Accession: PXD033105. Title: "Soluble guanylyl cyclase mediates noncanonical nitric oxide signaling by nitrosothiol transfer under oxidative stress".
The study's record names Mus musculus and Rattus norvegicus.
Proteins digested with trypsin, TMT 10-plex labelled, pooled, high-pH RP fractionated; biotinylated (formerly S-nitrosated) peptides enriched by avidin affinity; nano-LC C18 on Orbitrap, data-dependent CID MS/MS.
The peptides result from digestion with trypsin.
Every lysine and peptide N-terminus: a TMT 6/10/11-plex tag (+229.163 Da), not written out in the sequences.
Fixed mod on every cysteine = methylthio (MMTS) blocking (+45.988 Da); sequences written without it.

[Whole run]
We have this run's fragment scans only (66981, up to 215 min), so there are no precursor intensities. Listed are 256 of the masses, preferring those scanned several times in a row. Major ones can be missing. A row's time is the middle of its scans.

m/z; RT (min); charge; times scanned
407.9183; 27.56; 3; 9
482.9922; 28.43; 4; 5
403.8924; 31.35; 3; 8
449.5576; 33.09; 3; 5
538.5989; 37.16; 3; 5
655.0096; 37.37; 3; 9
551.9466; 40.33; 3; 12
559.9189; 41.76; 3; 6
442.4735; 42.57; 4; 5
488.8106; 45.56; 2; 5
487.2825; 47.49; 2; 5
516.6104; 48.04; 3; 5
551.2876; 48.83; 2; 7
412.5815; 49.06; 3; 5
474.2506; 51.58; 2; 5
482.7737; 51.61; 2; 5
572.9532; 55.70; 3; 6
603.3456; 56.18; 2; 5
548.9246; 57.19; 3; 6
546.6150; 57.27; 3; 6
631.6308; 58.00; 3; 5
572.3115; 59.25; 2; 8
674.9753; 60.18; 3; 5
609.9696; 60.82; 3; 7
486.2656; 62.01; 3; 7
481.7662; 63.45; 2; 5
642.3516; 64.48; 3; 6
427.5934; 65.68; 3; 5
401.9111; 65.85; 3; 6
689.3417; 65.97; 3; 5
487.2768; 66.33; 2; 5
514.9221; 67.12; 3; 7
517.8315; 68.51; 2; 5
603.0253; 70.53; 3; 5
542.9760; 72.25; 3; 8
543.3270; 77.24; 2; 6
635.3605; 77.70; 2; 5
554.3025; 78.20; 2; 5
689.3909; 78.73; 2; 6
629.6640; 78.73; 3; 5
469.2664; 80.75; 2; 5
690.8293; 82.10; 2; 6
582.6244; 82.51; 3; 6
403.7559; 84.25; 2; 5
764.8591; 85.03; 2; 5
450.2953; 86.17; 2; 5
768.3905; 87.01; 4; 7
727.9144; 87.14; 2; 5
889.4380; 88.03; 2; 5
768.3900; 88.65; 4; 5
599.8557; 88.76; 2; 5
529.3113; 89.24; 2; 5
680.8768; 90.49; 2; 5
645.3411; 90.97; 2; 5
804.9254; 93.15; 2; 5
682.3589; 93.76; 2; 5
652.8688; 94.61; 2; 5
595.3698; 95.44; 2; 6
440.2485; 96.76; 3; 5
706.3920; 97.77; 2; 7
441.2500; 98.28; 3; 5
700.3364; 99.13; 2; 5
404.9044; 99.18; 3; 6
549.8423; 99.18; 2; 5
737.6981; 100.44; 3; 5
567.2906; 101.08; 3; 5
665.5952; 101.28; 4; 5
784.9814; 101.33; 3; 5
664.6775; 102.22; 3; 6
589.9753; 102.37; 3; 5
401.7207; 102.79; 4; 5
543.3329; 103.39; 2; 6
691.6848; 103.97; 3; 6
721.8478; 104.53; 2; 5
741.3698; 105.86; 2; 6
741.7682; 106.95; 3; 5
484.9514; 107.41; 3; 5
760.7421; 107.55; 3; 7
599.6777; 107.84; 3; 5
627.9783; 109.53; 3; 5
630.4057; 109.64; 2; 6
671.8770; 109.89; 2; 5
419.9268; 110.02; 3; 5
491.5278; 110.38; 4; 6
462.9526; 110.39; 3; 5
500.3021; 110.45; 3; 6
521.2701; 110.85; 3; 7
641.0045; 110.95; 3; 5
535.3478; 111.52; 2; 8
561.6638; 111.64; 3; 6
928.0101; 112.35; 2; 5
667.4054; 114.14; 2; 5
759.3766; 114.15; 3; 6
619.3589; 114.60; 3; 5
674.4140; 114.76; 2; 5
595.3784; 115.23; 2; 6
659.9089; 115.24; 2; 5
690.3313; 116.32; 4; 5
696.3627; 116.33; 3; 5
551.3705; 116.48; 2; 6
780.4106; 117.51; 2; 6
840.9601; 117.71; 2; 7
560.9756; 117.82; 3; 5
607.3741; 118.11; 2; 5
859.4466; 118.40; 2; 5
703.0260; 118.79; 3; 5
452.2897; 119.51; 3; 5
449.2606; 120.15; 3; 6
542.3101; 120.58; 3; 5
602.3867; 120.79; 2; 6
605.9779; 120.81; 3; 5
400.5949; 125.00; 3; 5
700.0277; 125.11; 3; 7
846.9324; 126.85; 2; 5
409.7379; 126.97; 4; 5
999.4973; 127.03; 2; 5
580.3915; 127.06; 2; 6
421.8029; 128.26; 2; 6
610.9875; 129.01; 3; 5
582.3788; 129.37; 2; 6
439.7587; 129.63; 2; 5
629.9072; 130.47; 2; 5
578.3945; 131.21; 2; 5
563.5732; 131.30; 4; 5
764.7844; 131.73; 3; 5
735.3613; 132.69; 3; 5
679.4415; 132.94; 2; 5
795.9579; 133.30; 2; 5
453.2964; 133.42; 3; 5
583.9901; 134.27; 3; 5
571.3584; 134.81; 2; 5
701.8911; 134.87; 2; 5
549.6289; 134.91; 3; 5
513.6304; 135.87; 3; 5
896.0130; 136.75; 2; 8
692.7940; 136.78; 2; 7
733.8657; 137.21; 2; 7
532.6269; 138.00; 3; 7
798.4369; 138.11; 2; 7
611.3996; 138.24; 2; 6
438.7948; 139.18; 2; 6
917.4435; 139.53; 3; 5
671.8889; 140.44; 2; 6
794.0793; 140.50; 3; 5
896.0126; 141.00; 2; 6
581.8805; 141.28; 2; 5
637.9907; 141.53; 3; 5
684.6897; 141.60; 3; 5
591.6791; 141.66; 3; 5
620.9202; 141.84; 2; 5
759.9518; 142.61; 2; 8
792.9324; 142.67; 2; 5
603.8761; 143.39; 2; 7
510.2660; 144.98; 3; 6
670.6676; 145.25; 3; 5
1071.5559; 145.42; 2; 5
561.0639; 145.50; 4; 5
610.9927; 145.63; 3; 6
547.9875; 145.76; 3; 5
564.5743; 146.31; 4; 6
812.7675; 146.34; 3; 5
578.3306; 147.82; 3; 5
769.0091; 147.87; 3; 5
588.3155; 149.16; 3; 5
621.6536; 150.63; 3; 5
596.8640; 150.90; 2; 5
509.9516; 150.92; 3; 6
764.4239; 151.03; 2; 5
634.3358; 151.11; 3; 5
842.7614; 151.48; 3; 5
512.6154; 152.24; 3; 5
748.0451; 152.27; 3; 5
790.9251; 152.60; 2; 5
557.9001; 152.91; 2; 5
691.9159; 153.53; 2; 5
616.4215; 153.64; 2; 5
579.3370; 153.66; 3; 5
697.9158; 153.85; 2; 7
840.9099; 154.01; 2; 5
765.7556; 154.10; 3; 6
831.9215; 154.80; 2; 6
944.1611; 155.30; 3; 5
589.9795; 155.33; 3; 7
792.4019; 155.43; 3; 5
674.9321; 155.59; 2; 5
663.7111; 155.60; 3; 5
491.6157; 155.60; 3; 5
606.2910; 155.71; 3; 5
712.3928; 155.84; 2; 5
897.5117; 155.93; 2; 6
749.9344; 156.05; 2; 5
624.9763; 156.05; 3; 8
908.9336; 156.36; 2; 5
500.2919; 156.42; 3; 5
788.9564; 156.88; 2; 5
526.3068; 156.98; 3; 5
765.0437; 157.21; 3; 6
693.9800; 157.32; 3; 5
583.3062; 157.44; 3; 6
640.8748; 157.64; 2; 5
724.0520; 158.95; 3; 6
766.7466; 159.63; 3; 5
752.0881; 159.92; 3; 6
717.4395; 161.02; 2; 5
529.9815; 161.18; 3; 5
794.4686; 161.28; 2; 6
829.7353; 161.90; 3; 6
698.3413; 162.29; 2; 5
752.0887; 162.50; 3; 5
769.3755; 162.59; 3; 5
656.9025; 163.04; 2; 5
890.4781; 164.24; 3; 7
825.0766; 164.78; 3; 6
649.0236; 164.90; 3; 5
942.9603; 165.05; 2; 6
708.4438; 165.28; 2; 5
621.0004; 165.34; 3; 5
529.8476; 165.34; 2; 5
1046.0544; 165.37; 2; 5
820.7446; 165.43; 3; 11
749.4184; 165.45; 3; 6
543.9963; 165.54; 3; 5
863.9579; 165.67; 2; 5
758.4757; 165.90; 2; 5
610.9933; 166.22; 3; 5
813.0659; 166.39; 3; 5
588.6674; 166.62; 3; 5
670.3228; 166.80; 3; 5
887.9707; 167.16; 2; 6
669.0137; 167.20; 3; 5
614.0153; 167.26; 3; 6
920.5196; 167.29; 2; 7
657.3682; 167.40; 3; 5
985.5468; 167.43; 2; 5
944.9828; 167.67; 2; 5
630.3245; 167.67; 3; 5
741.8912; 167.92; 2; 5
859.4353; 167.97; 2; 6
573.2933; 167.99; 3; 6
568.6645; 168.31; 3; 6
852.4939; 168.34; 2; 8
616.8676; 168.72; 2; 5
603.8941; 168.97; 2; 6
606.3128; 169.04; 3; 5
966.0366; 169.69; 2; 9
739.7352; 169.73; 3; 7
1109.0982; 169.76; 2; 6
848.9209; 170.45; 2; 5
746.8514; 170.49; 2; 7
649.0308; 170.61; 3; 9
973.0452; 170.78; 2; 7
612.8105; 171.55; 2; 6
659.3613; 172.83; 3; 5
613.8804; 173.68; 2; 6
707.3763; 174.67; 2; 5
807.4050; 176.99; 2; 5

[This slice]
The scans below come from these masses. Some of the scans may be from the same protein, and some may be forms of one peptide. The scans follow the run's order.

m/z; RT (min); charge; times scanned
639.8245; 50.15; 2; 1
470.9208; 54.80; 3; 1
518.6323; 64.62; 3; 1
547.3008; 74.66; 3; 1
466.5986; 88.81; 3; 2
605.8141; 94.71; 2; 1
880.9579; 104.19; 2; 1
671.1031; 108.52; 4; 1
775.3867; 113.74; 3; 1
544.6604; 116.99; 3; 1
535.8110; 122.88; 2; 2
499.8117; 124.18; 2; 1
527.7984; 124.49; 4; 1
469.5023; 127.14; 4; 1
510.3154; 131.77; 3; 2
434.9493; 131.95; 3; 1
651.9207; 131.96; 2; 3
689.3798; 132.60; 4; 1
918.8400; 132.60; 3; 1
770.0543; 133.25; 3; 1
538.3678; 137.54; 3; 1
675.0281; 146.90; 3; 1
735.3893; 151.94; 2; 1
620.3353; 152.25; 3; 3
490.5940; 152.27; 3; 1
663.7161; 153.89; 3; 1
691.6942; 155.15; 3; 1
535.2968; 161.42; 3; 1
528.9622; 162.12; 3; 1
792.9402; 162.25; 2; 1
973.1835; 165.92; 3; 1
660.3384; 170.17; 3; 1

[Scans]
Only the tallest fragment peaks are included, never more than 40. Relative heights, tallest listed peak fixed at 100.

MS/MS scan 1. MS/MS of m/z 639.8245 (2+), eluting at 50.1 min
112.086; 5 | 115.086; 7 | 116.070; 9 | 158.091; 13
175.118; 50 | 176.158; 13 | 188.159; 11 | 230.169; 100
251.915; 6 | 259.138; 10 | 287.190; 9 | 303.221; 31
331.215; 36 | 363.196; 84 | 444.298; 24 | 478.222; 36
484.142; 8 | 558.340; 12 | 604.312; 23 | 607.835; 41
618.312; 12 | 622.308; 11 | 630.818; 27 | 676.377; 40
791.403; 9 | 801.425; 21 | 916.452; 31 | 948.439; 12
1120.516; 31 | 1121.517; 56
Assigned peaks:
m/z 175.118: y1
m/z 363.196: y3
m/z 478.222: y4
m/z 948.439: y8
m/z 331.215: b1
m/z 444.298: b2
m/z 558.340: b3
m/z 801.425: b5
m/z 916.452: b6
m/z 158.091: y1-17
m/z 259.138: y2-17
m/z 303.221: a1
m/z 630.818: precursor-18(2+)
m/z 112.086: imm. R-17
m/z 230.169: cleaved tag
Sequence: TLNQDDSTR (prob. 0.99)
Source protein: Sp110 nuclear body protein (Sp110, Q3KRF1, Rattus norvegicus)

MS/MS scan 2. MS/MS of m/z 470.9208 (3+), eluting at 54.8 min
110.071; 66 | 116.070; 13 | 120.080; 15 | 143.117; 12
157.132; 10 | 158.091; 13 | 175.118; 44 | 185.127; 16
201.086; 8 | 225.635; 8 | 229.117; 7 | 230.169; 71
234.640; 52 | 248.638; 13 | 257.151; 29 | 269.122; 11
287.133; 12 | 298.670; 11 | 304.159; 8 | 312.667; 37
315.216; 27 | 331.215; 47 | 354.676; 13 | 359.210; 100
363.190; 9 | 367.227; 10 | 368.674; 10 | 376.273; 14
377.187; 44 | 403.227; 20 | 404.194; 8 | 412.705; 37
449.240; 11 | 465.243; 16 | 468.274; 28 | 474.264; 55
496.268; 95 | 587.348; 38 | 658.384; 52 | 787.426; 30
Assigned peaks:
m/z 175.118: y1
m/z 304.159: y2
m/z 403.227: y3
m/z 474.264: y4
m/z 587.348: y5
m/z 658.384: y6
m/z 787.426: y7
m/z 359.210: b1
m/z 496.268: b2
m/z 248.638: b2(2+)
m/z 312.667: b3(2+)
m/z 377.187: b4(2+)
m/z 412.705: b5(2+)
m/z 158.091: y1-17
m/z 287.133: y2-17
m/z 449.240: y8-18(2+)
m/z 368.674: b4-17(2+)
m/z 404.194: b5-17(2+)
m/z 331.215: a1
m/z 468.274: a2
m/z 465.243: precursor-17(3+)
m/z 157.132: int AL-28
m/z 185.127: int AL
m/z 201.086: int EA
m/z 229.117: int VE
m/z 110.071: imm. H
m/z 230.169: cleaved tag
Sequence: EHQEALAVER (prob. 0.99)
Source protein: Lon protease homolog, mitochondrial (Lonp1, Q924S5, Rattus norvegicus)

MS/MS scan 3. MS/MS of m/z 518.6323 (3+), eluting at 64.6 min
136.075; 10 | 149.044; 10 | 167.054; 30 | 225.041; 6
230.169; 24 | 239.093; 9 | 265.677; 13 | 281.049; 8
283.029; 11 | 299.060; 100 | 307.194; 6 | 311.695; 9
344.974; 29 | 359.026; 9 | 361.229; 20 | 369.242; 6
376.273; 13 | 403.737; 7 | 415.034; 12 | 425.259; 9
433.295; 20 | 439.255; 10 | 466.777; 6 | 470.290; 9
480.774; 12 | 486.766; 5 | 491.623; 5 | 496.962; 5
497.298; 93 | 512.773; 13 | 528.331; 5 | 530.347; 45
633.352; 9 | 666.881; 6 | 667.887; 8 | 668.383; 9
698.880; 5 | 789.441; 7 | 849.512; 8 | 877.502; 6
Assigned peaks:
m/z 376.273: y1
m/z 433.295: y2
m/z 530.347: y3
m/z 265.677: y3(2+)
m/z 403.737: b5(2+)
m/z 877.502: b6
m/z 439.255: b6(2+)
m/z 512.773: b7(2+)
m/z 470.290: b2-17
m/z 633.352: b3-17
m/z 789.441: b5-17
m/z 849.512: a6
m/z 497.298: precursor-64(3+)
m/z 136.075: imm. Y
m/z 230.169: cleaved tag
Sequence: RTYVGAM[Oxidation]PGK (prob. 0.99)
Source protein: Lon protease homolog, mitochondrial (Lonp1, Q924S5, Rattus norvegicus)

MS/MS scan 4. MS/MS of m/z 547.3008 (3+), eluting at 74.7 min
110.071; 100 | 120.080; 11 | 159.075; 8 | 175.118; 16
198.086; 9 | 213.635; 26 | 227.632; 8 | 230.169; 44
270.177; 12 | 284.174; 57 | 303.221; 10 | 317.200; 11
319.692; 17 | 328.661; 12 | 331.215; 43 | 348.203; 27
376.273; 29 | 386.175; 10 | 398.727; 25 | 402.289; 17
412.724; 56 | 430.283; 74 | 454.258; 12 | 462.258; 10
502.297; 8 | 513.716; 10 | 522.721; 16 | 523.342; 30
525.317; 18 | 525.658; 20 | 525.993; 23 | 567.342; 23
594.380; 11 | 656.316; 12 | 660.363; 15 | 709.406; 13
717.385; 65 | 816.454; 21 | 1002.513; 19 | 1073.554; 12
Assigned peaks:
m/z 175.118: y1
m/z 502.297: y4
m/z 660.363: y6
m/z 717.385: y7
m/z 816.454: y8
m/z 1002.513: y10
m/z 1073.554: y11
m/z 331.215: b1
m/z 430.283: b2
m/z 567.342: b3
m/z 284.174: b3(2+)
m/z 319.692: b4(2+)
m/z 348.203: b5(2+)
m/z 412.724: b6(2+)
m/z 462.258: b7(2+)
m/z 303.221: a1
m/z 402.289: a2
m/z 159.075: int SA
m/z 110.071: imm. H
m/z 230.169: cleaved tag
Sequence: TVHAGEVGSAEVVR (prob. 0.99)
Source protein: Adenosine deaminase (Ada, Q920P6, Rattus norvegicus)

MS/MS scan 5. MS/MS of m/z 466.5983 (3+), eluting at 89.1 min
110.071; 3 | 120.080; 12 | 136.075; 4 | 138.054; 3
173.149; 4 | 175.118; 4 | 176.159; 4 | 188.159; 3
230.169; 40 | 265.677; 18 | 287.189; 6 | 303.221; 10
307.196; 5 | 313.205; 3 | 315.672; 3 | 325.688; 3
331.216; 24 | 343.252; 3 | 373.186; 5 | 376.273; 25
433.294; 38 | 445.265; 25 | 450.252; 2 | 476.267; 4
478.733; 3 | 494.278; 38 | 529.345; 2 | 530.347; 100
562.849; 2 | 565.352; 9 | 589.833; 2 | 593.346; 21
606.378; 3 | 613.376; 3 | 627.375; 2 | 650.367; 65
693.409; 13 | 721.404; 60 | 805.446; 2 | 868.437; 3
Relative to scan 3, the neutral mass is about 156.10 Da lighter. Recurring here: scan 3's y1, y2, y3 and y3(2+). Shifted by that mass: scan 3's b6 to 721.404 (b5 here).
Assigned peaks:
m/z 376.273: y1
m/z 433.294: y2
m/z 530.347: y3
m/z 265.677: y3(2+)
m/z 805.446: y6
m/z 331.216: b1
m/z 494.278: b2
m/z 593.346: b3
m/z 650.367: b4
m/z 721.404: b5
m/z 868.437: b6
m/z 476.267: b2-18
m/z 303.221: a1
m/z 565.352: a3
m/z 693.409: a5
m/z 445.265: precursor-64(3+)
m/z 136.075: imm. Y
m/z 230.169: cleaved tag
Sequence: TYVGAM[Oxidation]PGK (prob. 0.99)
Source protein: Lon protease homolog, mitochondrial (Lonp1, Q924S5, Rattus norvegicus)

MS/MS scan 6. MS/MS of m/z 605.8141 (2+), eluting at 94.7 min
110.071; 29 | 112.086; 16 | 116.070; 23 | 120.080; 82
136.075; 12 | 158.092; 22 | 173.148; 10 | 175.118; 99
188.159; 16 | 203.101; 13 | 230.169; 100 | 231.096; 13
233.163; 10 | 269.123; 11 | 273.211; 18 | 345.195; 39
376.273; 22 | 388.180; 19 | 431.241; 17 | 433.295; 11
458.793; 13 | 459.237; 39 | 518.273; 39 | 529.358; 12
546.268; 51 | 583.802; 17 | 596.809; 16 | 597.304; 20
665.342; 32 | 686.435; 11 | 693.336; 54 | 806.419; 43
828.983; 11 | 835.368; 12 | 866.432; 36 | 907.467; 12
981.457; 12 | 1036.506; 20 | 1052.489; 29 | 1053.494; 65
Assigned peaks:
m/z 175.118: y1
m/z 866.432: y7
m/z 345.195: b1
m/z 459.237: b2
m/z 546.268: b3
m/z 693.336: b4
m/z 806.419: b5
m/z 907.467: b6
m/z 1036.506: b7
m/z 158.092: y1-17
m/z 388.180: y3-17
m/z 431.241: a2
m/z 518.273: a3
m/z 665.342: a4
m/z 596.809: precursor-18(2+)
m/z 597.304: precursor-17(2+)
m/z 203.101: int TE-28
m/z 231.096: int TE
m/z 112.086: imm. R-17
m/z 120.080: imm. F
m/z 230.169: cleaved tag
Sequence: DNSFITER (prob. 0.99)
Source protein: Sp110 nuclear body protein (Sp110, Q3KRF1, Rattus norvegicus)

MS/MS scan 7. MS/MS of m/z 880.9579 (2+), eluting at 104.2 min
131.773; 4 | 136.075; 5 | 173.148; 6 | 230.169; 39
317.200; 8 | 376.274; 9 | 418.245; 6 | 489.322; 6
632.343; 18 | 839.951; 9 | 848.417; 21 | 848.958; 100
Assigned peaks:
m/z 376.274: y1
m/z 317.200: b1
m/z 418.245: b2
m/z 632.343: b4
m/z 848.417: b6
m/z 489.322: a3
m/z 848.958: precursor-64(2+)
m/z 136.075: imm. Y
m/z 230.169: cleaved tag
Sequence: STVDTDYQM[Oxidation]VK (prob. 0.99)
Source protein: Adenosine deaminase (Ada, Q920P6, Rattus norvegicus)

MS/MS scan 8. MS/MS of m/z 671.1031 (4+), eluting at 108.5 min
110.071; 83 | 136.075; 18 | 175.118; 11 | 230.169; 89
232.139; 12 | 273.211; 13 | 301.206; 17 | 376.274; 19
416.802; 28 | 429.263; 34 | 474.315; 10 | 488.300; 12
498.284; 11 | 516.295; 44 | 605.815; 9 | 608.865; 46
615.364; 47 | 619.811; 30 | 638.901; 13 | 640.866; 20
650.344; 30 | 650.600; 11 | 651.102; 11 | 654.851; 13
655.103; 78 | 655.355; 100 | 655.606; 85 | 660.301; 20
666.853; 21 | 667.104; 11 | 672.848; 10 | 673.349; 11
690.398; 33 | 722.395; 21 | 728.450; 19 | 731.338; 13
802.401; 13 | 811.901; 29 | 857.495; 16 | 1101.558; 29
Assigned peaks:
m/z 376.274: y1
m/z 416.802: y3(2+)
m/z 474.315: y4(2+)
m/z 640.866: y7(2+)
m/z 722.395: y8(2+)
m/z 301.206: b1
m/z 429.263: b2
m/z 516.295: b3
m/z 615.364: b4
m/z 728.450: b5
m/z 857.495: b6
m/z 1101.558: b8
m/z 619.811: b9(2+)
m/z 608.865: y7-64(2+)
m/z 690.398: y8-64(2+)
m/z 498.284: b3-18
m/z 273.211: a1
m/z 488.300: a3
m/z 655.103: precursor-64(4+)
m/z 666.853: precursor-17(4+)
m/z 110.071: imm. H
m/z 136.075: imm. Y
m/z 230.169: cleaved tag
m/z 655.355: precursor-64(4+) M+1
m/z 655.606: precursor-64(4+) M+2
m/z 667.104: precursor-17(4+) M+1
Sequence: AQSVLEEDHYGM[Oxidation]EDVKK (prob. 0.99)
Source protein: Lon protease homolog, mitochondrial (Lonp1, Q924S5, Rattus norvegicus)

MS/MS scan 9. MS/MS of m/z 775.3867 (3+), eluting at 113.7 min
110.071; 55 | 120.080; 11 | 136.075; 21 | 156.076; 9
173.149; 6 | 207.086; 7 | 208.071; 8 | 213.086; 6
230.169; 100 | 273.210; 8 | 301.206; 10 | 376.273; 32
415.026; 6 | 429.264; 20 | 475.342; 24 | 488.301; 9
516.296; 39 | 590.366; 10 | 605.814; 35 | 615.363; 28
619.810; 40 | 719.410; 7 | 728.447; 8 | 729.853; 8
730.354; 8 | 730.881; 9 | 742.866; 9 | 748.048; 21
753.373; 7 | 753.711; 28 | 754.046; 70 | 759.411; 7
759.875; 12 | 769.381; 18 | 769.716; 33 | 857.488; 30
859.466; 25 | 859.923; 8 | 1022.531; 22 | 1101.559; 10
Relative to scan 8, this peptide measures about 357.25 Da lighter. The peaks in common include scan 8's b2, b3, b4, b5, b6, b8, b9(2+) and y1.
Assigned peaks:
m/z 376.273: y1
m/z 475.342: y2
m/z 590.366: y3
m/z 719.410: y4
m/z 301.206: b1
m/z 429.264: b2
m/z 516.296: b3
m/z 615.363: b4
m/z 728.447: b5
m/z 857.488: b6
m/z 1101.559: b8
m/z 619.810: b9(2+)
m/z 729.853: b11(2+)
m/z 859.466: y6-64
m/z 1022.531: y7-64
m/z 273.210: a1
m/z 488.301: a3
m/z 754.046: precursor-64(3+)
m/z 769.381: precursor-18(3+)
m/z 110.071: imm. H
m/z 136.075: imm. Y
m/z 230.169: cleaved tag
m/z 730.354: b11(2+) M+1
m/z 769.716: precursor-18(3+) M+1
Sequence: AQSVLEEDHYGM[Oxidation]EDVK (prob. 0.99)
Source protein: Lon protease homolog, mitochondrial (Lonp1, Q924S5, Rattus norvegicus)

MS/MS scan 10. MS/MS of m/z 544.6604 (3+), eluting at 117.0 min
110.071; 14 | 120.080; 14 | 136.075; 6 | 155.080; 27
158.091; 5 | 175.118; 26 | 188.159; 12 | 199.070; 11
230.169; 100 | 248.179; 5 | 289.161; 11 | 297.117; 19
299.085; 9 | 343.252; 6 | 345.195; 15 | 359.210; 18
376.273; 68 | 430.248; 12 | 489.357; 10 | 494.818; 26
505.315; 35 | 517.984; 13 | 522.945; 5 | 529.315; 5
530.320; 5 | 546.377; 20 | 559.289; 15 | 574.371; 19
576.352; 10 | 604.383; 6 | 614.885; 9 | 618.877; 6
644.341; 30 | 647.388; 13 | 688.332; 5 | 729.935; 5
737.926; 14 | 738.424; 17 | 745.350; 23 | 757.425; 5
Assigned peaks:
m/z 175.118: y1
m/z 494.818: y6(2+)
m/z 359.210: b1
m/z 430.248: b2
m/z 529.315: b3
m/z 644.341: b4
m/z 757.425: b5
m/z 158.091: y1-17
m/z 230.169: cleaved tag
Sequence: EAVDILKTER (prob. 0.99)
Source protein: Adenosine deaminase (Ada, Q920P6, Rattus norvegicus)

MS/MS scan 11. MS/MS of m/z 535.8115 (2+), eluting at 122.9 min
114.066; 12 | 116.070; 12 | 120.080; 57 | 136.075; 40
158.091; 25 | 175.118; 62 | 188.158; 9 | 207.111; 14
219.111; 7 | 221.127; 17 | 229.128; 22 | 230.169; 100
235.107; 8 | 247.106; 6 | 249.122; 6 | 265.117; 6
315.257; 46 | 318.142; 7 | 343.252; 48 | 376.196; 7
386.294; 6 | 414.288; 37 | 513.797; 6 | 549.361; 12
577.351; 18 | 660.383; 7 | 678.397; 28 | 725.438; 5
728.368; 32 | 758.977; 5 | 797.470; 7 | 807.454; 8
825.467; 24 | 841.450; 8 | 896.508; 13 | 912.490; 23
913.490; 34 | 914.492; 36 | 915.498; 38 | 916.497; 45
Assigned peaks:
m/z 175.118: y1
m/z 728.368: y6
m/z 343.252: b1
m/z 414.288: b2
m/z 577.351: b3
m/z 678.397: b4
m/z 825.467: b5
m/z 896.508: b6
m/z 158.091: y1-17
m/z 229.128: y2-17
m/z 376.196: y3-17
m/z 660.383: b4-18
m/z 807.454: b5-18
m/z 315.257: a1
m/z 386.294: a2
m/z 549.361: a3
m/z 797.470: a5
m/z 207.111: int AY-28
m/z 219.111: int FA
m/z 221.127: int TF-28
m/z 235.107: int AY
m/z 247.106: int YT-18
m/z 249.122: int TF
m/z 265.117: int YT
m/z 120.080: imm. F
m/z 136.075: imm. Y
m/z 230.169: cleaved tag
Sequence: IAYTFAR (prob. 0.99)
Source protein: Lon protease homolog, mitochondrial (Lonp1, Q924S5, Rattus norvegicus)

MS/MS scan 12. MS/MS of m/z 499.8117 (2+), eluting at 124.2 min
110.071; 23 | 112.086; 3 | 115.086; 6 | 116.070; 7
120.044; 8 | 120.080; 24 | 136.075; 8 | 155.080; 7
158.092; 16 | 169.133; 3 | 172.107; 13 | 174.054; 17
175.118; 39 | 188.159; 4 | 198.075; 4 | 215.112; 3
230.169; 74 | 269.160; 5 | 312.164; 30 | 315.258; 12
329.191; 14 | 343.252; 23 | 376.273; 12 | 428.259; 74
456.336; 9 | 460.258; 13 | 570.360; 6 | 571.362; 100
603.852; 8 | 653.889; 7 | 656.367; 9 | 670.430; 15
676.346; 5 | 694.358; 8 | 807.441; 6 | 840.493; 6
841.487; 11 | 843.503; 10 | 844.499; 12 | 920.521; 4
Assigned peaks:
m/z 175.118: y1
m/z 329.191: y3
m/z 428.259: y4
m/z 656.367: y6
m/z 343.252: b1
m/z 456.336: b2
m/z 571.362: b3
m/z 670.430: b4
m/z 158.092: y1-17
m/z 215.112: y2-17
m/z 312.164: y3-17
m/z 315.258: a1
m/z 155.080: int PG
m/z 112.086: imm. R-17
m/z 230.169: cleaved tag
Sequence: LLDVPGR (prob. 0.90)
Source protein: Transcription factor Gibbin (Ahdc1, Q6PAL7, Mus musculus)

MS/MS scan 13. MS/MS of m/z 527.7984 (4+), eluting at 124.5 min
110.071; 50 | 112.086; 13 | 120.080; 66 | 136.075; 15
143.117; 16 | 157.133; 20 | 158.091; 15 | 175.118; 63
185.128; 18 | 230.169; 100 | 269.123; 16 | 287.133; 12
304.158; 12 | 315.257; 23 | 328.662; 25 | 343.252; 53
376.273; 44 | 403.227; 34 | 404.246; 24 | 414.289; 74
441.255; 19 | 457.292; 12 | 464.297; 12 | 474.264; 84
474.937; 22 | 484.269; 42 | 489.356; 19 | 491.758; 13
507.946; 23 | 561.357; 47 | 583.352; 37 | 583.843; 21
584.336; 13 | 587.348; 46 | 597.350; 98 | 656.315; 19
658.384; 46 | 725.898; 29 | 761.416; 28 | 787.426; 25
Relative to scan 2, the neutral mass is about 697.42 Da heavier. Recurring here: that scan's y1, y2, y3, y4, y5, y6 and y7. Moved by the same mass, divided by the ion's charge: scan 2's b2(2+) to 597.350 (b8(2+) here), b4(2+) to 725.898 (b10(2+) here), b5(2+) to 761.416 (b11(2+) here).
Assigned peaks:
m/z 175.118: y1
m/z 304.158: y2
m/z 403.227: y3
m/z 474.264: y4
m/z 587.348: y5
m/z 658.384: y6
m/z 787.426: y7
m/z 343.252: b1
m/z 414.289: b2
m/z 561.357: b3
m/z 464.297: b6(2+)
m/z 597.350: b8(2+)
m/z 441.255: b9(3+)
m/z 725.898: b10(2+)
m/z 484.269: b10(3+)
m/z 761.416: b11(2+)
m/z 507.946: b11(3+)
m/z 158.091: y1-17
m/z 287.133: y2-17
m/z 315.257: a1
m/z 157.133: int AL-28
m/z 185.128: int AL
m/z 110.071: imm. H
m/z 112.086: imm. R-17
m/z 120.080: imm. F
m/z 230.169: cleaved tag
Sequence: IAFPLREHQEALAVER (prob. 0.99)
Source protein: Lon protease homolog, mitochondrial (Lonp1, Q924S5, Rattus norvegicus)

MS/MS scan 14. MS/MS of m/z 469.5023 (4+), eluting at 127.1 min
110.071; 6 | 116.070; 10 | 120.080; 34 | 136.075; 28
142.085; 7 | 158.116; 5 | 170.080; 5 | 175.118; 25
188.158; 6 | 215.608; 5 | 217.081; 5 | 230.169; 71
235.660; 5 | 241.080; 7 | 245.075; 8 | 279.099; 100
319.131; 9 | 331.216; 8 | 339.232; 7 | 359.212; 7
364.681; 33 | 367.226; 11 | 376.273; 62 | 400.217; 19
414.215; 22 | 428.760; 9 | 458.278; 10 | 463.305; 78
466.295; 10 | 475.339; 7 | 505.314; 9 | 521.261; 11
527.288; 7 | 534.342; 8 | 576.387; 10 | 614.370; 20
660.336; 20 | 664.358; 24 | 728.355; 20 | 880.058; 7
Assigned peaks:
m/z 376.273: y1
m/z 463.305: y2
m/z 576.387: y3
m/z 367.226: b1
m/z 466.295: b2
m/z 728.355: b4
m/z 364.681: b4(2+)
m/z 414.215: b5(2+)
m/z 521.261: b7(2+)
m/z 664.358: b4-64
m/z 339.232: a1
m/z 110.071: imm. H
m/z 230.169: cleaved tag
Sequence: HVM[Oxidation]DVVDEELSK (prob. 0.99)
Source protein: Lon protease homolog, mitochondrial (Lonp1, Q924S5, Rattus norvegicus)

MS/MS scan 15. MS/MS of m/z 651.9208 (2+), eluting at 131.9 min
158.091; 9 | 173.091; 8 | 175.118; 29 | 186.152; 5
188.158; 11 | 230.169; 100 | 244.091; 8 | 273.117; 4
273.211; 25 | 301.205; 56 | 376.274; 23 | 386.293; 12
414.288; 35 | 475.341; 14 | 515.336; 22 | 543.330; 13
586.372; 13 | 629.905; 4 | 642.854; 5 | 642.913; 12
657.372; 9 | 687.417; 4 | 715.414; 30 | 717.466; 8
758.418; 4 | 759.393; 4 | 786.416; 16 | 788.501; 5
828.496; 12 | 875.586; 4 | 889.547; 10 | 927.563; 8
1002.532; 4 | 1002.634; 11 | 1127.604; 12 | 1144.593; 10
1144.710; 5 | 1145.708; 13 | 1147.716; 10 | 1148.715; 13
Assigned peaks:
m/z 376.274: y1
m/z 475.341: y2
m/z 717.466: y4
m/z 788.501: y5
m/z 889.547: y6
m/z 1002.634: y7
m/z 301.205: b1
m/z 414.288: b2
m/z 515.336: b3
m/z 586.372: b4
m/z 715.414: b5
m/z 828.496: b6
m/z 927.563: b7
m/z 273.211: a1
m/z 386.293: a2
m/z 687.417: a5
m/z 642.913: precursor-18(2+)
m/z 173.091: int TA
m/z 230.169: cleaved tag
Sequence: ALTAEIVK (prob. 0.99)
Source protein: Lon protease homolog, mitochondrial (Lonp1, Q924S5, Rattus norvegicus)
Probable co-eluting peptide: AIENELLDR (2+), giving y1 175.118, b3 543.330, b4 657.372, y6 759.393, b5 786.416, b8 1127.604

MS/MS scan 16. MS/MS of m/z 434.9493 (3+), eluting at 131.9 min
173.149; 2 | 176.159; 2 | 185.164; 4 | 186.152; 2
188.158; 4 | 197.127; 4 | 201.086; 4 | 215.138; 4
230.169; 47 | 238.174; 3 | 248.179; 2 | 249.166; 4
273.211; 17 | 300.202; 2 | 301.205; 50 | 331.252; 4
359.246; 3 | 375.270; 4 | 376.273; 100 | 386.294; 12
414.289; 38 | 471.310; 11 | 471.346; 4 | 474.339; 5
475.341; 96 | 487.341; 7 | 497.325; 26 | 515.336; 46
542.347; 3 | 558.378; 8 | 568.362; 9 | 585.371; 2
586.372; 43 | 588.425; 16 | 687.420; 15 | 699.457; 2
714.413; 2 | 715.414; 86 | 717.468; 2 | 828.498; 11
The same neutral mass as scan 15, at another charge and at about the same time. Recurring here: that scan's b2, b3, b4, b5, b6, y1, y2 and y4.
Assigned peaks:
m/z 376.273: y1
m/z 475.341: y2
m/z 238.174: y2(2+)
m/z 588.425: y3
m/z 717.468: y4
m/z 301.205: b1
m/z 414.289: b2
m/z 515.336: b3
m/z 586.372: b4
m/z 715.414: b5
m/z 828.498: b6
m/z 359.246: y1-17
m/z 699.457: y4-18
m/z 497.325: b3-18
m/z 568.362: b4-18
m/z 273.211: a1
m/z 386.294: a2
m/z 487.341: a3
m/z 558.378: a4
m/z 687.420: a5
m/z 197.127: int LT-18
m/z 201.086: int AE
m/z 215.138: int LT
m/z 230.169: cleaved tag
Sequence: ALTAEIVK (prob. 0.99)
Source protein: Lon protease homolog, mitochondrial (Lonp1, Q924S5, Rattus norvegicus)

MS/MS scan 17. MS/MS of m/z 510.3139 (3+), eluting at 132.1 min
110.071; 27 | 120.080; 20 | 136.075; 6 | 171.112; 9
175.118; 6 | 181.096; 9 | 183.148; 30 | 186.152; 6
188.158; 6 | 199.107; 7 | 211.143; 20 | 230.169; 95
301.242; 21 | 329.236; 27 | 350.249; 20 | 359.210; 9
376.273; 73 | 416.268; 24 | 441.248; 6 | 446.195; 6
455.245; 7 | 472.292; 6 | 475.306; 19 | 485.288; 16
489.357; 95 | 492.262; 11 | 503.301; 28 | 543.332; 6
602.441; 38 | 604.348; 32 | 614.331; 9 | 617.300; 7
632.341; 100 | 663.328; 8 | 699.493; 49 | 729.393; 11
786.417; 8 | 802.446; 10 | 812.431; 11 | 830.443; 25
Assigned peaks:
m/z 376.273: y1
m/z 489.357: y2
m/z 602.441: y3
m/z 699.493: y4
m/z 350.249: y4(2+)
m/z 329.236: b1
m/z 416.268: b2
m/z 503.301: b3
m/z 632.341: b4
m/z 729.393: b5
m/z 830.443: b6
m/z 485.288: b3-18
m/z 614.331: b4-18
m/z 812.431: b6-18
m/z 301.242: a1
m/z 475.306: a3
m/z 604.348: a4
m/z 802.446: a6
m/z 171.112: int PT-28
m/z 181.096: int PT-18
m/z 183.148: int PL-28
m/z 199.107: int PT
m/z 211.143: int PL
m/z 230.169: cleaved tag
Sequence: VSSEPTPLLK (prob. 0.99)
Source protein: Transcription factor Gibbin (Ahdc1, Q6PAL7, Mus musculus)

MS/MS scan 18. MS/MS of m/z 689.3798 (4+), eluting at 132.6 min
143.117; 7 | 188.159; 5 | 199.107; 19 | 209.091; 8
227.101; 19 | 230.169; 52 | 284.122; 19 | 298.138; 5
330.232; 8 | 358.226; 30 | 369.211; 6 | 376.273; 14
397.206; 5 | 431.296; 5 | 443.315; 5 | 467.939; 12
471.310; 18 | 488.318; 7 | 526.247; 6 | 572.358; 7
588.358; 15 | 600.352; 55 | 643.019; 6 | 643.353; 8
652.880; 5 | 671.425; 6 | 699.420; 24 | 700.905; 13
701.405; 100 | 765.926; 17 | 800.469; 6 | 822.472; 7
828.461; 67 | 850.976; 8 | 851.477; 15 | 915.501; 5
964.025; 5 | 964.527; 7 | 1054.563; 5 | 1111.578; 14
Assigned peaks:
m/z 376.273: y1
m/z 431.296: y3(2+)
m/z 488.318: y4(2+)
m/z 588.358: y6(2+)
m/z 652.880: y7(2+)
m/z 701.405: y8(2+)
m/z 467.939: y8(3+)
m/z 765.926: y9(2+)
m/z 822.472: y10(2+)
m/z 850.976: y11(2+)
m/z 915.501: y12(2+)
m/z 964.025: y13(2+)
m/z 643.019: y13(3+)
m/z 358.226: b1
m/z 471.310: b2
m/z 600.352: b3
m/z 699.420: b4
m/z 828.461: b5
m/z 1054.563: b7
m/z 1111.578: b8
m/z 330.232: a1
m/z 443.315: a2
m/z 572.358: a3
m/z 671.425: a4
m/z 800.469: a5
m/z 199.107: int EP-28
m/z 209.091: int EP-18
m/z 227.101: int EP
m/z 284.122: int PEG
m/z 298.138: int PEA
m/z 397.206: int PEGL
m/z 526.247: int PEGLE
m/z 230.169: cleaved tag
m/z 643.353: y13(3+) M+1
m/z 851.477: y11(2+) M+1
m/z 964.527: y13(2+) M+1
Sequence: QLEVEPEGLEPEAENKQK (prob. 0.99)
Source protein: Lon protease homolog, mitochondrial (Lonp1, Q924S5, Rattus norvegicus)

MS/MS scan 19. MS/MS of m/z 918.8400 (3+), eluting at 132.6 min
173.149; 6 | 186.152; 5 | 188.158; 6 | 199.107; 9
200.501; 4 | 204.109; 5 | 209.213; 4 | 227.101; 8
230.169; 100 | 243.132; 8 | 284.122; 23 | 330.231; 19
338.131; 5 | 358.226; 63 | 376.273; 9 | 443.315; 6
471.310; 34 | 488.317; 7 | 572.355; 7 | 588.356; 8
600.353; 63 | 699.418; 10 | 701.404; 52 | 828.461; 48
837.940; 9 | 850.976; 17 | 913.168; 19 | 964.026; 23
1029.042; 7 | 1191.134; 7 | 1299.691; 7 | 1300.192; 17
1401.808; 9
Same neutral mass as scan 18, in a different charge state and at about the same time. Shared peaks include scan 18's b4, b5, y1, y4(2+), y6(2+), y8(2+), y11(2+) and y13(2+).
Assigned peaks:
m/z 376.273: y1
m/z 488.317: y4(2+)
m/z 588.356: y6(2+)
m/z 1401.808: y8
m/z 701.404: y8(2+)
m/z 850.976: y11(2+)
m/z 964.026: y13(2+)
m/z 358.226: b1
m/z 471.310: b2
m/z 600.353: b3
m/z 699.418: b4
m/z 828.461: b5
m/z 330.231: a1
m/z 443.315: a2
m/z 572.355: a3
m/z 913.168: precursor-17(3+)
m/z 199.107: int EP-28
m/z 227.101: int EP
m/z 243.132: int LE
m/z 284.122: int PEG
m/z 230.169: cleaved tag
Sequence: QLEVEPEGLEPEAENKQK (prob. 0.99)
Source protein: Lon protease homolog, mitochondrial (Lonp1, Q924S5, Rattus norvegicus)

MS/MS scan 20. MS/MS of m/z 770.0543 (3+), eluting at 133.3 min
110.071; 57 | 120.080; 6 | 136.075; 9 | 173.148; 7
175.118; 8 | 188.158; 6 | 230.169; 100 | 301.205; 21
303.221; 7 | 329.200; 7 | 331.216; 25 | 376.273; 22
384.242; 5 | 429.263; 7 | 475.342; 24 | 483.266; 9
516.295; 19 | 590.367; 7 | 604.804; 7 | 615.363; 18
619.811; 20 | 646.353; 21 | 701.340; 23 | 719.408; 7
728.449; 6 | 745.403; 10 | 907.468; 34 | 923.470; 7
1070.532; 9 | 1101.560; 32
Against scan 9, this peptide measures about 16.00 Da lighter. Shared peaks include scan 9's b4, b5, b8, b9(2+), y1, y2, y3 and y4.
Assigned peaks:
m/z 376.273: y1
m/z 475.342: y2
m/z 590.367: y3
m/z 719.408: y4
m/z 907.468: y6
m/z 1070.532: y7
m/z 301.205: b1
m/z 429.263: b2
m/z 516.295: b3
m/z 615.363: b4
m/z 728.449: b5
m/z 1101.560: b8
m/z 619.811: b9(2+)
m/z 701.340: b10(2+)
m/z 110.071: imm. H
m/z 136.075: imm. Y
m/z 230.169: cleaved tag
Sequence: AQSVLEEDHYGMEDVK (prob. 0.99)
Source protein: Lon protease homolog, mitochondrial (Lonp1, Q924S5, Rattus norvegicus)

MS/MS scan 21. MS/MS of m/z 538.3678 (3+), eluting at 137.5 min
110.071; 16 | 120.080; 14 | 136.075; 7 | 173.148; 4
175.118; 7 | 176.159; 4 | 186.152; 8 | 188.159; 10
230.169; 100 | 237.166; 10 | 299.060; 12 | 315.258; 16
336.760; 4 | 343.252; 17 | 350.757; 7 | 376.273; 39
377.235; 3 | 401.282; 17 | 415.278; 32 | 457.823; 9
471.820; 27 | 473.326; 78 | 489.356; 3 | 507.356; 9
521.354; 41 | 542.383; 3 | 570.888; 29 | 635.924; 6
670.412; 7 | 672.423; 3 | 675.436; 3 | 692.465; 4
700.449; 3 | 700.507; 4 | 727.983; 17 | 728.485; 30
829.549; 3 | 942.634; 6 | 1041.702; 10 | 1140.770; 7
Assigned peaks:
m/z 376.273: y1
m/z 473.326: y2
m/z 237.166: y2(2+)
m/z 635.924: y7(2+)
m/z 343.252: b1
m/z 700.507: b2
m/z 350.757: b2(2+)
m/z 829.549: b3
m/z 415.278: b3(2+)
m/z 942.634: b4
m/z 471.820: b4(2+)
m/z 1041.702: b5
m/z 521.354: b5(2+)
m/z 1140.770: b6
m/z 570.888: b6(2+)
m/z 315.258: a1
m/z 230.169: cleaved tag
Sequence: LKELVVPK (prob. 0.99)
Source protein: Lon protease homolog, mitochondrial (Lonp1, Q924S5, Rattus norvegicus)

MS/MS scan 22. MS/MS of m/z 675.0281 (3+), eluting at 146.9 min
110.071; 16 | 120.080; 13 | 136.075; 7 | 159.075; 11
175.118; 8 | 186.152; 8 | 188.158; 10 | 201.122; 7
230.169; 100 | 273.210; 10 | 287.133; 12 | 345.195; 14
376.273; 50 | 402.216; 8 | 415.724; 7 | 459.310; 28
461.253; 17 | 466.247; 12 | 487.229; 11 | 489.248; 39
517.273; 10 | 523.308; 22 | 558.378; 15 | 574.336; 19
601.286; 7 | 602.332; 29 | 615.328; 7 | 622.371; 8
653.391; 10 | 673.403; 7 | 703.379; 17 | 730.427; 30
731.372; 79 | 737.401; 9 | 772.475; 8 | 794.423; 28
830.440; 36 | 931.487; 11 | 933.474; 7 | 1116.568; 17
Assigned peaks:
m/z 376.273: y1
m/z 523.308: y2
m/z 622.371: y3
m/z 737.401: y4
m/z 794.423: y5
m/z 345.195: b1
m/z 402.216: b2
m/z 489.248: b3
m/z 602.332: b4
m/z 731.372: b5
m/z 830.440: b6
m/z 931.487: b7
m/z 1116.568: b9
m/z 459.310: y2-64
m/z 558.378: y3-64
m/z 673.403: y4-64
m/z 730.427: y5-64
m/z 461.253: a3
m/z 574.336: a4
m/z 703.379: a5
m/z 159.075: int TG
m/z 201.122: int SL
m/z 287.133: int TGQ
m/z 230.169: cleaved tag
Sequence: DGSLEVTGQLGDVM[Oxidation]K (prob. 0.99)
Source protein: Lon protease homolog, mitochondrial (Lonp1, Q924S5, Rattus norvegicus)

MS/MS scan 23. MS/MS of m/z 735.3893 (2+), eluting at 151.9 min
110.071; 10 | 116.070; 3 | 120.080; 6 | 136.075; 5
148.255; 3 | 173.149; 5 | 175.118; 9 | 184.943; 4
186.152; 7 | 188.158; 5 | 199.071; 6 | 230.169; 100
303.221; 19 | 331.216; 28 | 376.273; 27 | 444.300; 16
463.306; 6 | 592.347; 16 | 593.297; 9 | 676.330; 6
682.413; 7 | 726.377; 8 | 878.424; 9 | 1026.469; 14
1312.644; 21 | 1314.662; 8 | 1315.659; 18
Assigned peaks:
m/z 376.273: y1
m/z 463.306: y2
m/z 592.347: y3
m/z 1026.469: y7
m/z 331.216: b1
m/z 444.300: b2
m/z 593.297: b3
m/z 878.424: b6
m/z 303.221: a1
m/z 726.377: precursor-18(2+)
m/z 230.169: cleaved tag
Sequence: TLCGLDESK (prob. 0.99)
Source protein: Lon protease homolog, mitochondrial (Lonp1, Q924S5, Rattus norvegicus)

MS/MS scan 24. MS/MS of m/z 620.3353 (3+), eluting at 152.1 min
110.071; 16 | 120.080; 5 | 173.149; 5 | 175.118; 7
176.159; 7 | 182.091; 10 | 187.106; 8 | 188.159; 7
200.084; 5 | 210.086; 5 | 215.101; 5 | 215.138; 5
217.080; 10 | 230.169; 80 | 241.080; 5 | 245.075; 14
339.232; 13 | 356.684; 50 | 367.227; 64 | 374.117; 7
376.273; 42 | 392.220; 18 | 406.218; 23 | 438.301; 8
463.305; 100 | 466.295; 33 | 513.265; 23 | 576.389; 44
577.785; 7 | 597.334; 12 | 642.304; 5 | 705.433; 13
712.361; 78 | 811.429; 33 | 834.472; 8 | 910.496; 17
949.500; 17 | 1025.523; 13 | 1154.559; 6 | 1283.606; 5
Against scan 14, the neutral mass is about 16.00 Da lighter. The peaks in common include scan 14's b1, b2, y1, y2 and y3. Shifted by that mass, divided by the ion's charge: scan 14's b4 to 712.361, b4(2+) to 356.684, b5(2+) to 406.218, b7(2+) to 513.265.
Assigned peaks:
m/z 376.273: y1
m/z 463.305: y2
m/z 576.389: y3
m/z 705.433: y4
m/z 834.472: y5
m/z 949.500: y6
m/z 367.227: b1
m/z 466.295: b2
m/z 597.334: b3
m/z 712.361: b4
m/z 356.684: b4(2+)
m/z 811.429: b5
m/z 406.218: b5(2+)
m/z 910.496: b6
m/z 1025.523: b7
m/z 513.265: b7(2+)
m/z 1154.559: b8
m/z 577.785: b8(2+)
m/z 1283.606: b9
m/z 642.304: b9(2+)
m/z 339.232: a1
m/z 438.301: a2
m/z 187.106: int DV-28
m/z 215.101: int DV
m/z 217.080: int DE-28
m/z 245.075: int DE
m/z 374.117: int DEE
m/z 110.071: imm. H
m/z 230.169: cleaved tag
Sequence: HVMDVVDEELSK (prob. 0.99)
Source protein: Lon protease homolog, mitochondrial (Lonp1, Q924S5, Rattus norvegicus)

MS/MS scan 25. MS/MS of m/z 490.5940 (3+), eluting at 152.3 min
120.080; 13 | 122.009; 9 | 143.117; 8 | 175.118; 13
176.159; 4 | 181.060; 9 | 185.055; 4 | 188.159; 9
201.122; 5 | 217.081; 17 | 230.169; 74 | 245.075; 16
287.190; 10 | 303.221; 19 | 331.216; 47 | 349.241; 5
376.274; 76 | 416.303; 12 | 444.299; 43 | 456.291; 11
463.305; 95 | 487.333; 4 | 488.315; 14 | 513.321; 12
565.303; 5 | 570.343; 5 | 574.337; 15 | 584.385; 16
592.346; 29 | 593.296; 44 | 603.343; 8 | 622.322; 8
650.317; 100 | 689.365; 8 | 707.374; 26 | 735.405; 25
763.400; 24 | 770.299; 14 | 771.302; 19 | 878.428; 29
The same neutral mass as scan 23, in a different charge state and at about the same time. The peaks in common include scan 23's b1, b2, b3, b6, y1, y2 and y3.
Assigned peaks:
m/z 376.274: y1
m/z 463.305: y2
m/z 592.346: y3
m/z 707.374: y4
m/z 331.216: b1
m/z 444.299: b2
m/z 593.296: b3
m/z 650.317: b4
m/z 763.400: b5
m/z 878.428: b6
m/z 574.337: y3-18
m/z 689.365: y4-18
m/z 303.221: a1
m/z 416.303: a2
m/z 565.303: a3
m/z 622.322: a4
m/z 735.405: a5
m/z 217.081: int ES
m/z 245.075: int DE
m/z 230.169: cleaved tag
Sequence: TLCGLDESK (prob. 0.99)
Source protein: Lon protease homolog, mitochondrial (Lonp1, Q924S5, Rattus norvegicus)

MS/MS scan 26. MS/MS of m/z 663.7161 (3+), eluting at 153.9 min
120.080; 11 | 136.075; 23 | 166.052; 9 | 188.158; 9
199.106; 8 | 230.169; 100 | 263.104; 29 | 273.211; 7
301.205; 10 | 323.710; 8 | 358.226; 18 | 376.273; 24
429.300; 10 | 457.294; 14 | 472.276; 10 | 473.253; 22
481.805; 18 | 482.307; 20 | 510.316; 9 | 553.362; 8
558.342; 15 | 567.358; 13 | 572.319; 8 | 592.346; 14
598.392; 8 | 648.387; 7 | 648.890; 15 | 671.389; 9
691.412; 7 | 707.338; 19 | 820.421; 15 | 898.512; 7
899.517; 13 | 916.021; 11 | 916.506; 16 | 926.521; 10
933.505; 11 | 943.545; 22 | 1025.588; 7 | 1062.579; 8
Assigned peaks:
m/z 376.273: y1
m/z 323.710: y3(2+)
m/z 943.545: y6
m/z 472.276: y6(2+)
m/z 301.205: b1
m/z 358.226: b2
m/z 457.294: b3
m/z 558.342: b4
m/z 707.338: b5
m/z 820.421: b6
m/z 933.505: b7
m/z 926.521: y6-17
m/z 273.211: a1
m/z 429.300: a3
m/z 230.169: cleaved tag
Sequence: AGVTCIILPAENRK (prob. 0.99)
Source protein: Lon protease homolog, mitochondrial (Lonp1, Q924S5, Rattus norvegicus)

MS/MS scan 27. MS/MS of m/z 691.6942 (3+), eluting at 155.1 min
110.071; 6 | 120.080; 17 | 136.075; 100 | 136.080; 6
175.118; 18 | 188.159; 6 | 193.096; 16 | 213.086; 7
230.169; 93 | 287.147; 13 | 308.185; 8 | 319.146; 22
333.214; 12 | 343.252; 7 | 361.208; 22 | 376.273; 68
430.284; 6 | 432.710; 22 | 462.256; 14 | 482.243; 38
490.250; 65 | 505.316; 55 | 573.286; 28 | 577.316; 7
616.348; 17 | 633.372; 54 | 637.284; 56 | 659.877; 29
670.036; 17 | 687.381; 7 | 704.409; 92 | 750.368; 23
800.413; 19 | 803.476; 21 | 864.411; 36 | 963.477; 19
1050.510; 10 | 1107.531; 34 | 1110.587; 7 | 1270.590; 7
Assigned peaks:
m/z 376.273: y1
m/z 505.316: y2
m/z 633.372: y3
m/z 704.409: y4
m/z 803.476: y5
m/z 1110.587: y8
m/z 361.208: b1
m/z 490.250: b2
m/z 637.284: b3
m/z 750.368: b4
m/z 864.411: b5
m/z 963.477: b6
m/z 1050.510: b7
m/z 1107.531: b8
m/z 1270.590: b9
m/z 616.348: y3-17
m/z 308.185: y3-18(2+)
m/z 687.381: y4-17
m/z 573.286: b3-64
m/z 800.413: b5-64
m/z 333.214: a1
m/z 462.256: a2
m/z 136.075: imm. Y
m/z 230.169: cleaved tag
Sequence: MEM[Oxidation]INVSGYVAQEK (prob. 0.99)
Source protein: Lon protease homolog, mitochondrial (Lonp1, Q924S5, Rattus norvegicus)

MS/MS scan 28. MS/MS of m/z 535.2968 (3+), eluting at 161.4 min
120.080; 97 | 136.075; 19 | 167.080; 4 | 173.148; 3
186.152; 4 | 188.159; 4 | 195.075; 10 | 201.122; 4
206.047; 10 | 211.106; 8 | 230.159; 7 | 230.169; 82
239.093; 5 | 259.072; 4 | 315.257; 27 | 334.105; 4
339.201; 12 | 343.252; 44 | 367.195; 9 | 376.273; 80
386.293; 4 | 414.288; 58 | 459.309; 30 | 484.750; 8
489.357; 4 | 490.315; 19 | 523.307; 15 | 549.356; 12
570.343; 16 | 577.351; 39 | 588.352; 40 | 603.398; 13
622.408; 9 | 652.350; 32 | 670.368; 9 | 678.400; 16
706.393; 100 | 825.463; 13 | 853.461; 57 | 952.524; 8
Assigned peaks:
m/z 376.273: y1
m/z 523.307: y2
m/z 652.350: y3
m/z 343.252: b1
m/z 414.288: b2
m/z 577.351: b3
m/z 706.393: b4
m/z 853.461: b5
m/z 952.524: b6
m/z 459.309: y2-64
m/z 588.352: y3-64
m/z 315.257: a1
m/z 386.293: a2
m/z 549.356: a3
m/z 678.400: a4
m/z 825.463: a5
m/z 120.080: imm. F
m/z 136.075: imm. Y
m/z 230.169: cleaved tag
Sequence: IAYEFVEM[Oxidation]K (prob. 0.99)
Source protein: Adenosine deaminase (Ada, Q920P6, Rattus norvegicus)

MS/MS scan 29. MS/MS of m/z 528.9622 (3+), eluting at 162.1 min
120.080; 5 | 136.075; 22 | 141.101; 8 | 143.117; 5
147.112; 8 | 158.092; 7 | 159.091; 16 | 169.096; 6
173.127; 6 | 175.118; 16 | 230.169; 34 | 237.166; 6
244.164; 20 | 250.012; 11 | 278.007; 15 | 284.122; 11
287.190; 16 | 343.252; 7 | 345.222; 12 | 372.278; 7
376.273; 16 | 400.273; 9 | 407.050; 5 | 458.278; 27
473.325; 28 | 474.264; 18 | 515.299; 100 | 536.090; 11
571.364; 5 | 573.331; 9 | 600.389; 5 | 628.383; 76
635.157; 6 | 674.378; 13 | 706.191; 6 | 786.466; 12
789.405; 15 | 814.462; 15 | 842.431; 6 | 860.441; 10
Assigned peaks:
m/z 175.118: y1
m/z 345.222: y3
m/z 474.264: y4
m/z 573.331: y5
m/z 674.378: y6
m/z 789.405: y7
m/z 860.441: y8
m/z 287.190: b1
m/z 400.273: b2
m/z 515.299: b3
m/z 628.383: b4
m/z 158.092: y1-17
m/z 842.431: y8-18
m/z 372.278: a2
m/z 600.389: a4
m/z 141.101: int PA-28
m/z 169.096: int PA
m/z 284.122: int PAD
m/z 230.169: cleaved tag
Sequence: GIDLPADTVEGLR (prob. 0.99)
Source protein: Adenosine deaminase (Ada, Q920P6, Rattus norvegicus)

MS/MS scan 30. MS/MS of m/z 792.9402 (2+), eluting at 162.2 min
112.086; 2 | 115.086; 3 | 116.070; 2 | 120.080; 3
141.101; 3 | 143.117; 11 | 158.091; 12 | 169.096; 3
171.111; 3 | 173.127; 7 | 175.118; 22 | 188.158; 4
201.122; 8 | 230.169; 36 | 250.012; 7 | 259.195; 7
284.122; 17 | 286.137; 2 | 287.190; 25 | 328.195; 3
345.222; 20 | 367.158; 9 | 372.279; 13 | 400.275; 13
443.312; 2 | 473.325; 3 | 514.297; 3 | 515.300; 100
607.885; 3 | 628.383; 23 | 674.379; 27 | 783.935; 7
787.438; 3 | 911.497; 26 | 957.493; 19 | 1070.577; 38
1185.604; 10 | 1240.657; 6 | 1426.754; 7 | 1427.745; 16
The same neutral mass as scan 29, at another charge and at about the same time. Recurring here: that scan's b1, b2, b3, b4, y1, y3 and y6.
Assigned peaks:
m/z 175.118: y1
m/z 345.222: y3
m/z 674.379: y6
m/z 957.493: y9
m/z 1070.577: y10
m/z 1185.604: y11
m/z 287.190: b1
m/z 400.275: b2
m/z 515.300: b3
m/z 628.383: b4
m/z 911.497: b7
m/z 1240.657: b10
m/z 158.091: y1-17
m/z 328.195: y3-17
m/z 259.195: a1
m/z 372.279: a2
m/z 783.935: precursor-18(2+)
m/z 141.101: int PA-28
m/z 143.117: int GL-28
m/z 169.096: int PA
m/z 171.111: int GL
m/z 173.127: int TV-28
m/z 201.122: int TV
m/z 284.122: int PAD
m/z 286.137: int VEG
m/z 112.086: imm. R-17
m/z 230.169: cleaved tag
Sequence: GIDLPADTVEGLR (prob. 0.99)
Source protein: Adenosine deaminase (Ada, Q920P6, Rattus norvegicus)

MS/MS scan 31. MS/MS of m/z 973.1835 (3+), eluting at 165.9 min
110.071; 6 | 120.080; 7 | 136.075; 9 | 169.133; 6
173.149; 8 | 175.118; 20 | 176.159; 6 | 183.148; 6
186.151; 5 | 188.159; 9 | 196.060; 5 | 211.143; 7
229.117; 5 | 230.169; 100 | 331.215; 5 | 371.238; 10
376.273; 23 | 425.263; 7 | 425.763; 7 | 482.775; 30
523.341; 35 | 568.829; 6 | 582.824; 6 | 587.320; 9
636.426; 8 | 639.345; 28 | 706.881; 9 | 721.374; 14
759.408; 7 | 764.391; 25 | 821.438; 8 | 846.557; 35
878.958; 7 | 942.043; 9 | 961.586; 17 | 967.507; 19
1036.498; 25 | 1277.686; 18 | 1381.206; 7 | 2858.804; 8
Assigned peaks:
m/z 376.273: y1
m/z 523.341: y2
m/z 636.426: y3
m/z 846.557: y5
m/z 961.586: y6
m/z 425.263: b3(2+)
m/z 482.775: b4(2+)
m/z 1277.686: b7
m/z 639.345: b7(2+)
m/z 764.391: b9(2+)
m/z 1036.498: b14(2+)
m/z 967.507: precursor-17(3+)
m/z 183.148: int PL-28
m/z 211.143: int PL
m/z 120.080: imm. F
m/z 136.075: imm. Y
m/z 230.169: cleaved tag
m/z 425.763: b3(2+) M+1
Sequence: FKDDQANYSLNSDDPLIFK (prob. 0.98)
Source protein: Adenosine deaminase (Ada, Q920P6, Rattus norvegicus)

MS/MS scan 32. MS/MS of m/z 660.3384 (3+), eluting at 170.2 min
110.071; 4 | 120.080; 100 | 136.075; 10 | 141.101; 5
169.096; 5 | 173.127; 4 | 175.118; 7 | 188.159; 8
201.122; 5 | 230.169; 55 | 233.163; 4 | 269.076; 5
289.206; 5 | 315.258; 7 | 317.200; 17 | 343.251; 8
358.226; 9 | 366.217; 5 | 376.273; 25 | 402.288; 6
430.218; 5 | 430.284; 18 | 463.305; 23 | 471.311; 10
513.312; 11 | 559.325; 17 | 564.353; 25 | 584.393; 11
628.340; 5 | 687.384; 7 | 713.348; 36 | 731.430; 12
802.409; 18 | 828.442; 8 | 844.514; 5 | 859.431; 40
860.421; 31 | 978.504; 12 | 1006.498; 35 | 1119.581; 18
Assigned peaks:
m/z 376.273: y1
m/z 463.305: y2
m/z 564.353: y3
m/z 713.348: y4
m/z 860.421: y5
m/z 317.200: b1
m/z 430.284: b2
m/z 559.325: b3
m/z 687.384: b4
m/z 802.409: b5
m/z 859.431: b6
m/z 1006.498: b7
m/z 1119.581: b8
m/z 289.206: a1
m/z 402.288: a2
m/z 978.504: a7
m/z 120.080: imm. F
m/z 230.169: cleaved tag
Sequence: SLEQDGFLFCTSK (prob. 0.99)
Source protein: Sp110 nuclear body protein (Sp110, Q3KRF1, Rattus norvegicus)

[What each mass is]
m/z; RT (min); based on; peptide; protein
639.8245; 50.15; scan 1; TLNQDDSTR; Sp110
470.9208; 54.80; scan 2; EHQEALAVER; Lonp1
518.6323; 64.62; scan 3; RTYVGAM[Oxidation]PGK; Lonp1
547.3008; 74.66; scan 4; TVHAGEVGSAEVVR; Ada
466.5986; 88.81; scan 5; TYVGAM[Oxidation]PGK; Lonp1
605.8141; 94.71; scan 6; DNSFITER; Sp110
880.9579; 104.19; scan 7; STVDTDYQM[Oxidation]VK; Ada
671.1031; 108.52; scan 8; AQSVLEEDHYGM[Oxidation]EDVKK; Lonp1
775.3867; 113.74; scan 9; AQSVLEEDHYGM[Oxidation]EDVK; Lonp1
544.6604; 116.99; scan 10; EAVDILKTER; Ada
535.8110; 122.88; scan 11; IAYTFAR; Lonp1
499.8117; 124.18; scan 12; LLDVPGR; Ahdc1
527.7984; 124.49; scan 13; IAFPLREHQEALAVER; Lonp1
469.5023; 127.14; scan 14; HVM[Oxidation]DVVDEELSK; Lonp1
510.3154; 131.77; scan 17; VSSEPTPLLK; Ahdc1
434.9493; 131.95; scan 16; ALTAEIVK; Lonp1
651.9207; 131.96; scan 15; ALTAEIVK; Lonp1
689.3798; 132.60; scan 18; QLEVEPEGLEPEAENKQK; Lonp1
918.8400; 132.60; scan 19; QLEVEPEGLEPEAENKQK; Lonp1
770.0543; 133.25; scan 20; AQSVLEEDHYGMEDVK; Lonp1
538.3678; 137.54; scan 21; LKELVVPK; Lonp1
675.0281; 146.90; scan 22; DGSLEVTGQLGDVM[Oxidation]K; Lonp1
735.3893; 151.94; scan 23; TLCGLDESK; Lonp1
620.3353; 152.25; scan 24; HVMDVVDEELSK; Lonp1
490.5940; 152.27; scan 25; TLCGLDESK; Lonp1
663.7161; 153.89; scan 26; AGVTCIILPAENRK; Lonp1
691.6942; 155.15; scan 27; MEM[Oxidation]INVSGYVAQEK; Lonp1
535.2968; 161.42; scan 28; IAYEFVEM[Oxidation]K; Ada
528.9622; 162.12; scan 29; GIDLPADTVEGLR; Ada
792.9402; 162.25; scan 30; GIDLPADTVEGLR; Ada
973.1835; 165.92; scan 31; FKDDQANYSLNSDDPLIFK; Ada
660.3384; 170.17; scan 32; SLEQDGFLFCTSK; Sp110

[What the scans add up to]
- Scans 1, 6 and 32: 3 peptides of Sp110 nuclear body protein (Sp110, Q3KRF1, Rattus norvegicus). These scans cover residues 39-46, 321-329 and 458-470 of its 478 residues.
- Scans 2, 3, 5, 8, 9, 11, 13, 14, 15, 16, 18, 19, 20, 21, 22, 23, 24, 25, 26 and 27: 15 peptides of Lon protease homolog, mitochondrial (Lonp1, Q924S5, Rattus norvegicus). These scans cover residues 207-224, 281-288, 415-434, 473-489, 553-562, 643-656, 670-678, 787-801, 806-812, 895-908 and 935-950 of its 950 residues.
- Scans 4, 7, 10, 28, 29, 30 and 31: 6 peptides of Adenosine deaminase (Ada, Q920P6, Rattus norvegicus). These scans cover residues 35-47, 82-90, 212-235 and 283-312 of its 352 residues.
- Scans 12 and 17: 2 peptides of Transcription factor Gibbin (Ahdc1, Q6PAL7, Mus musculus). These scans cover residues 339-345 and 510-519 of its 1594 residues.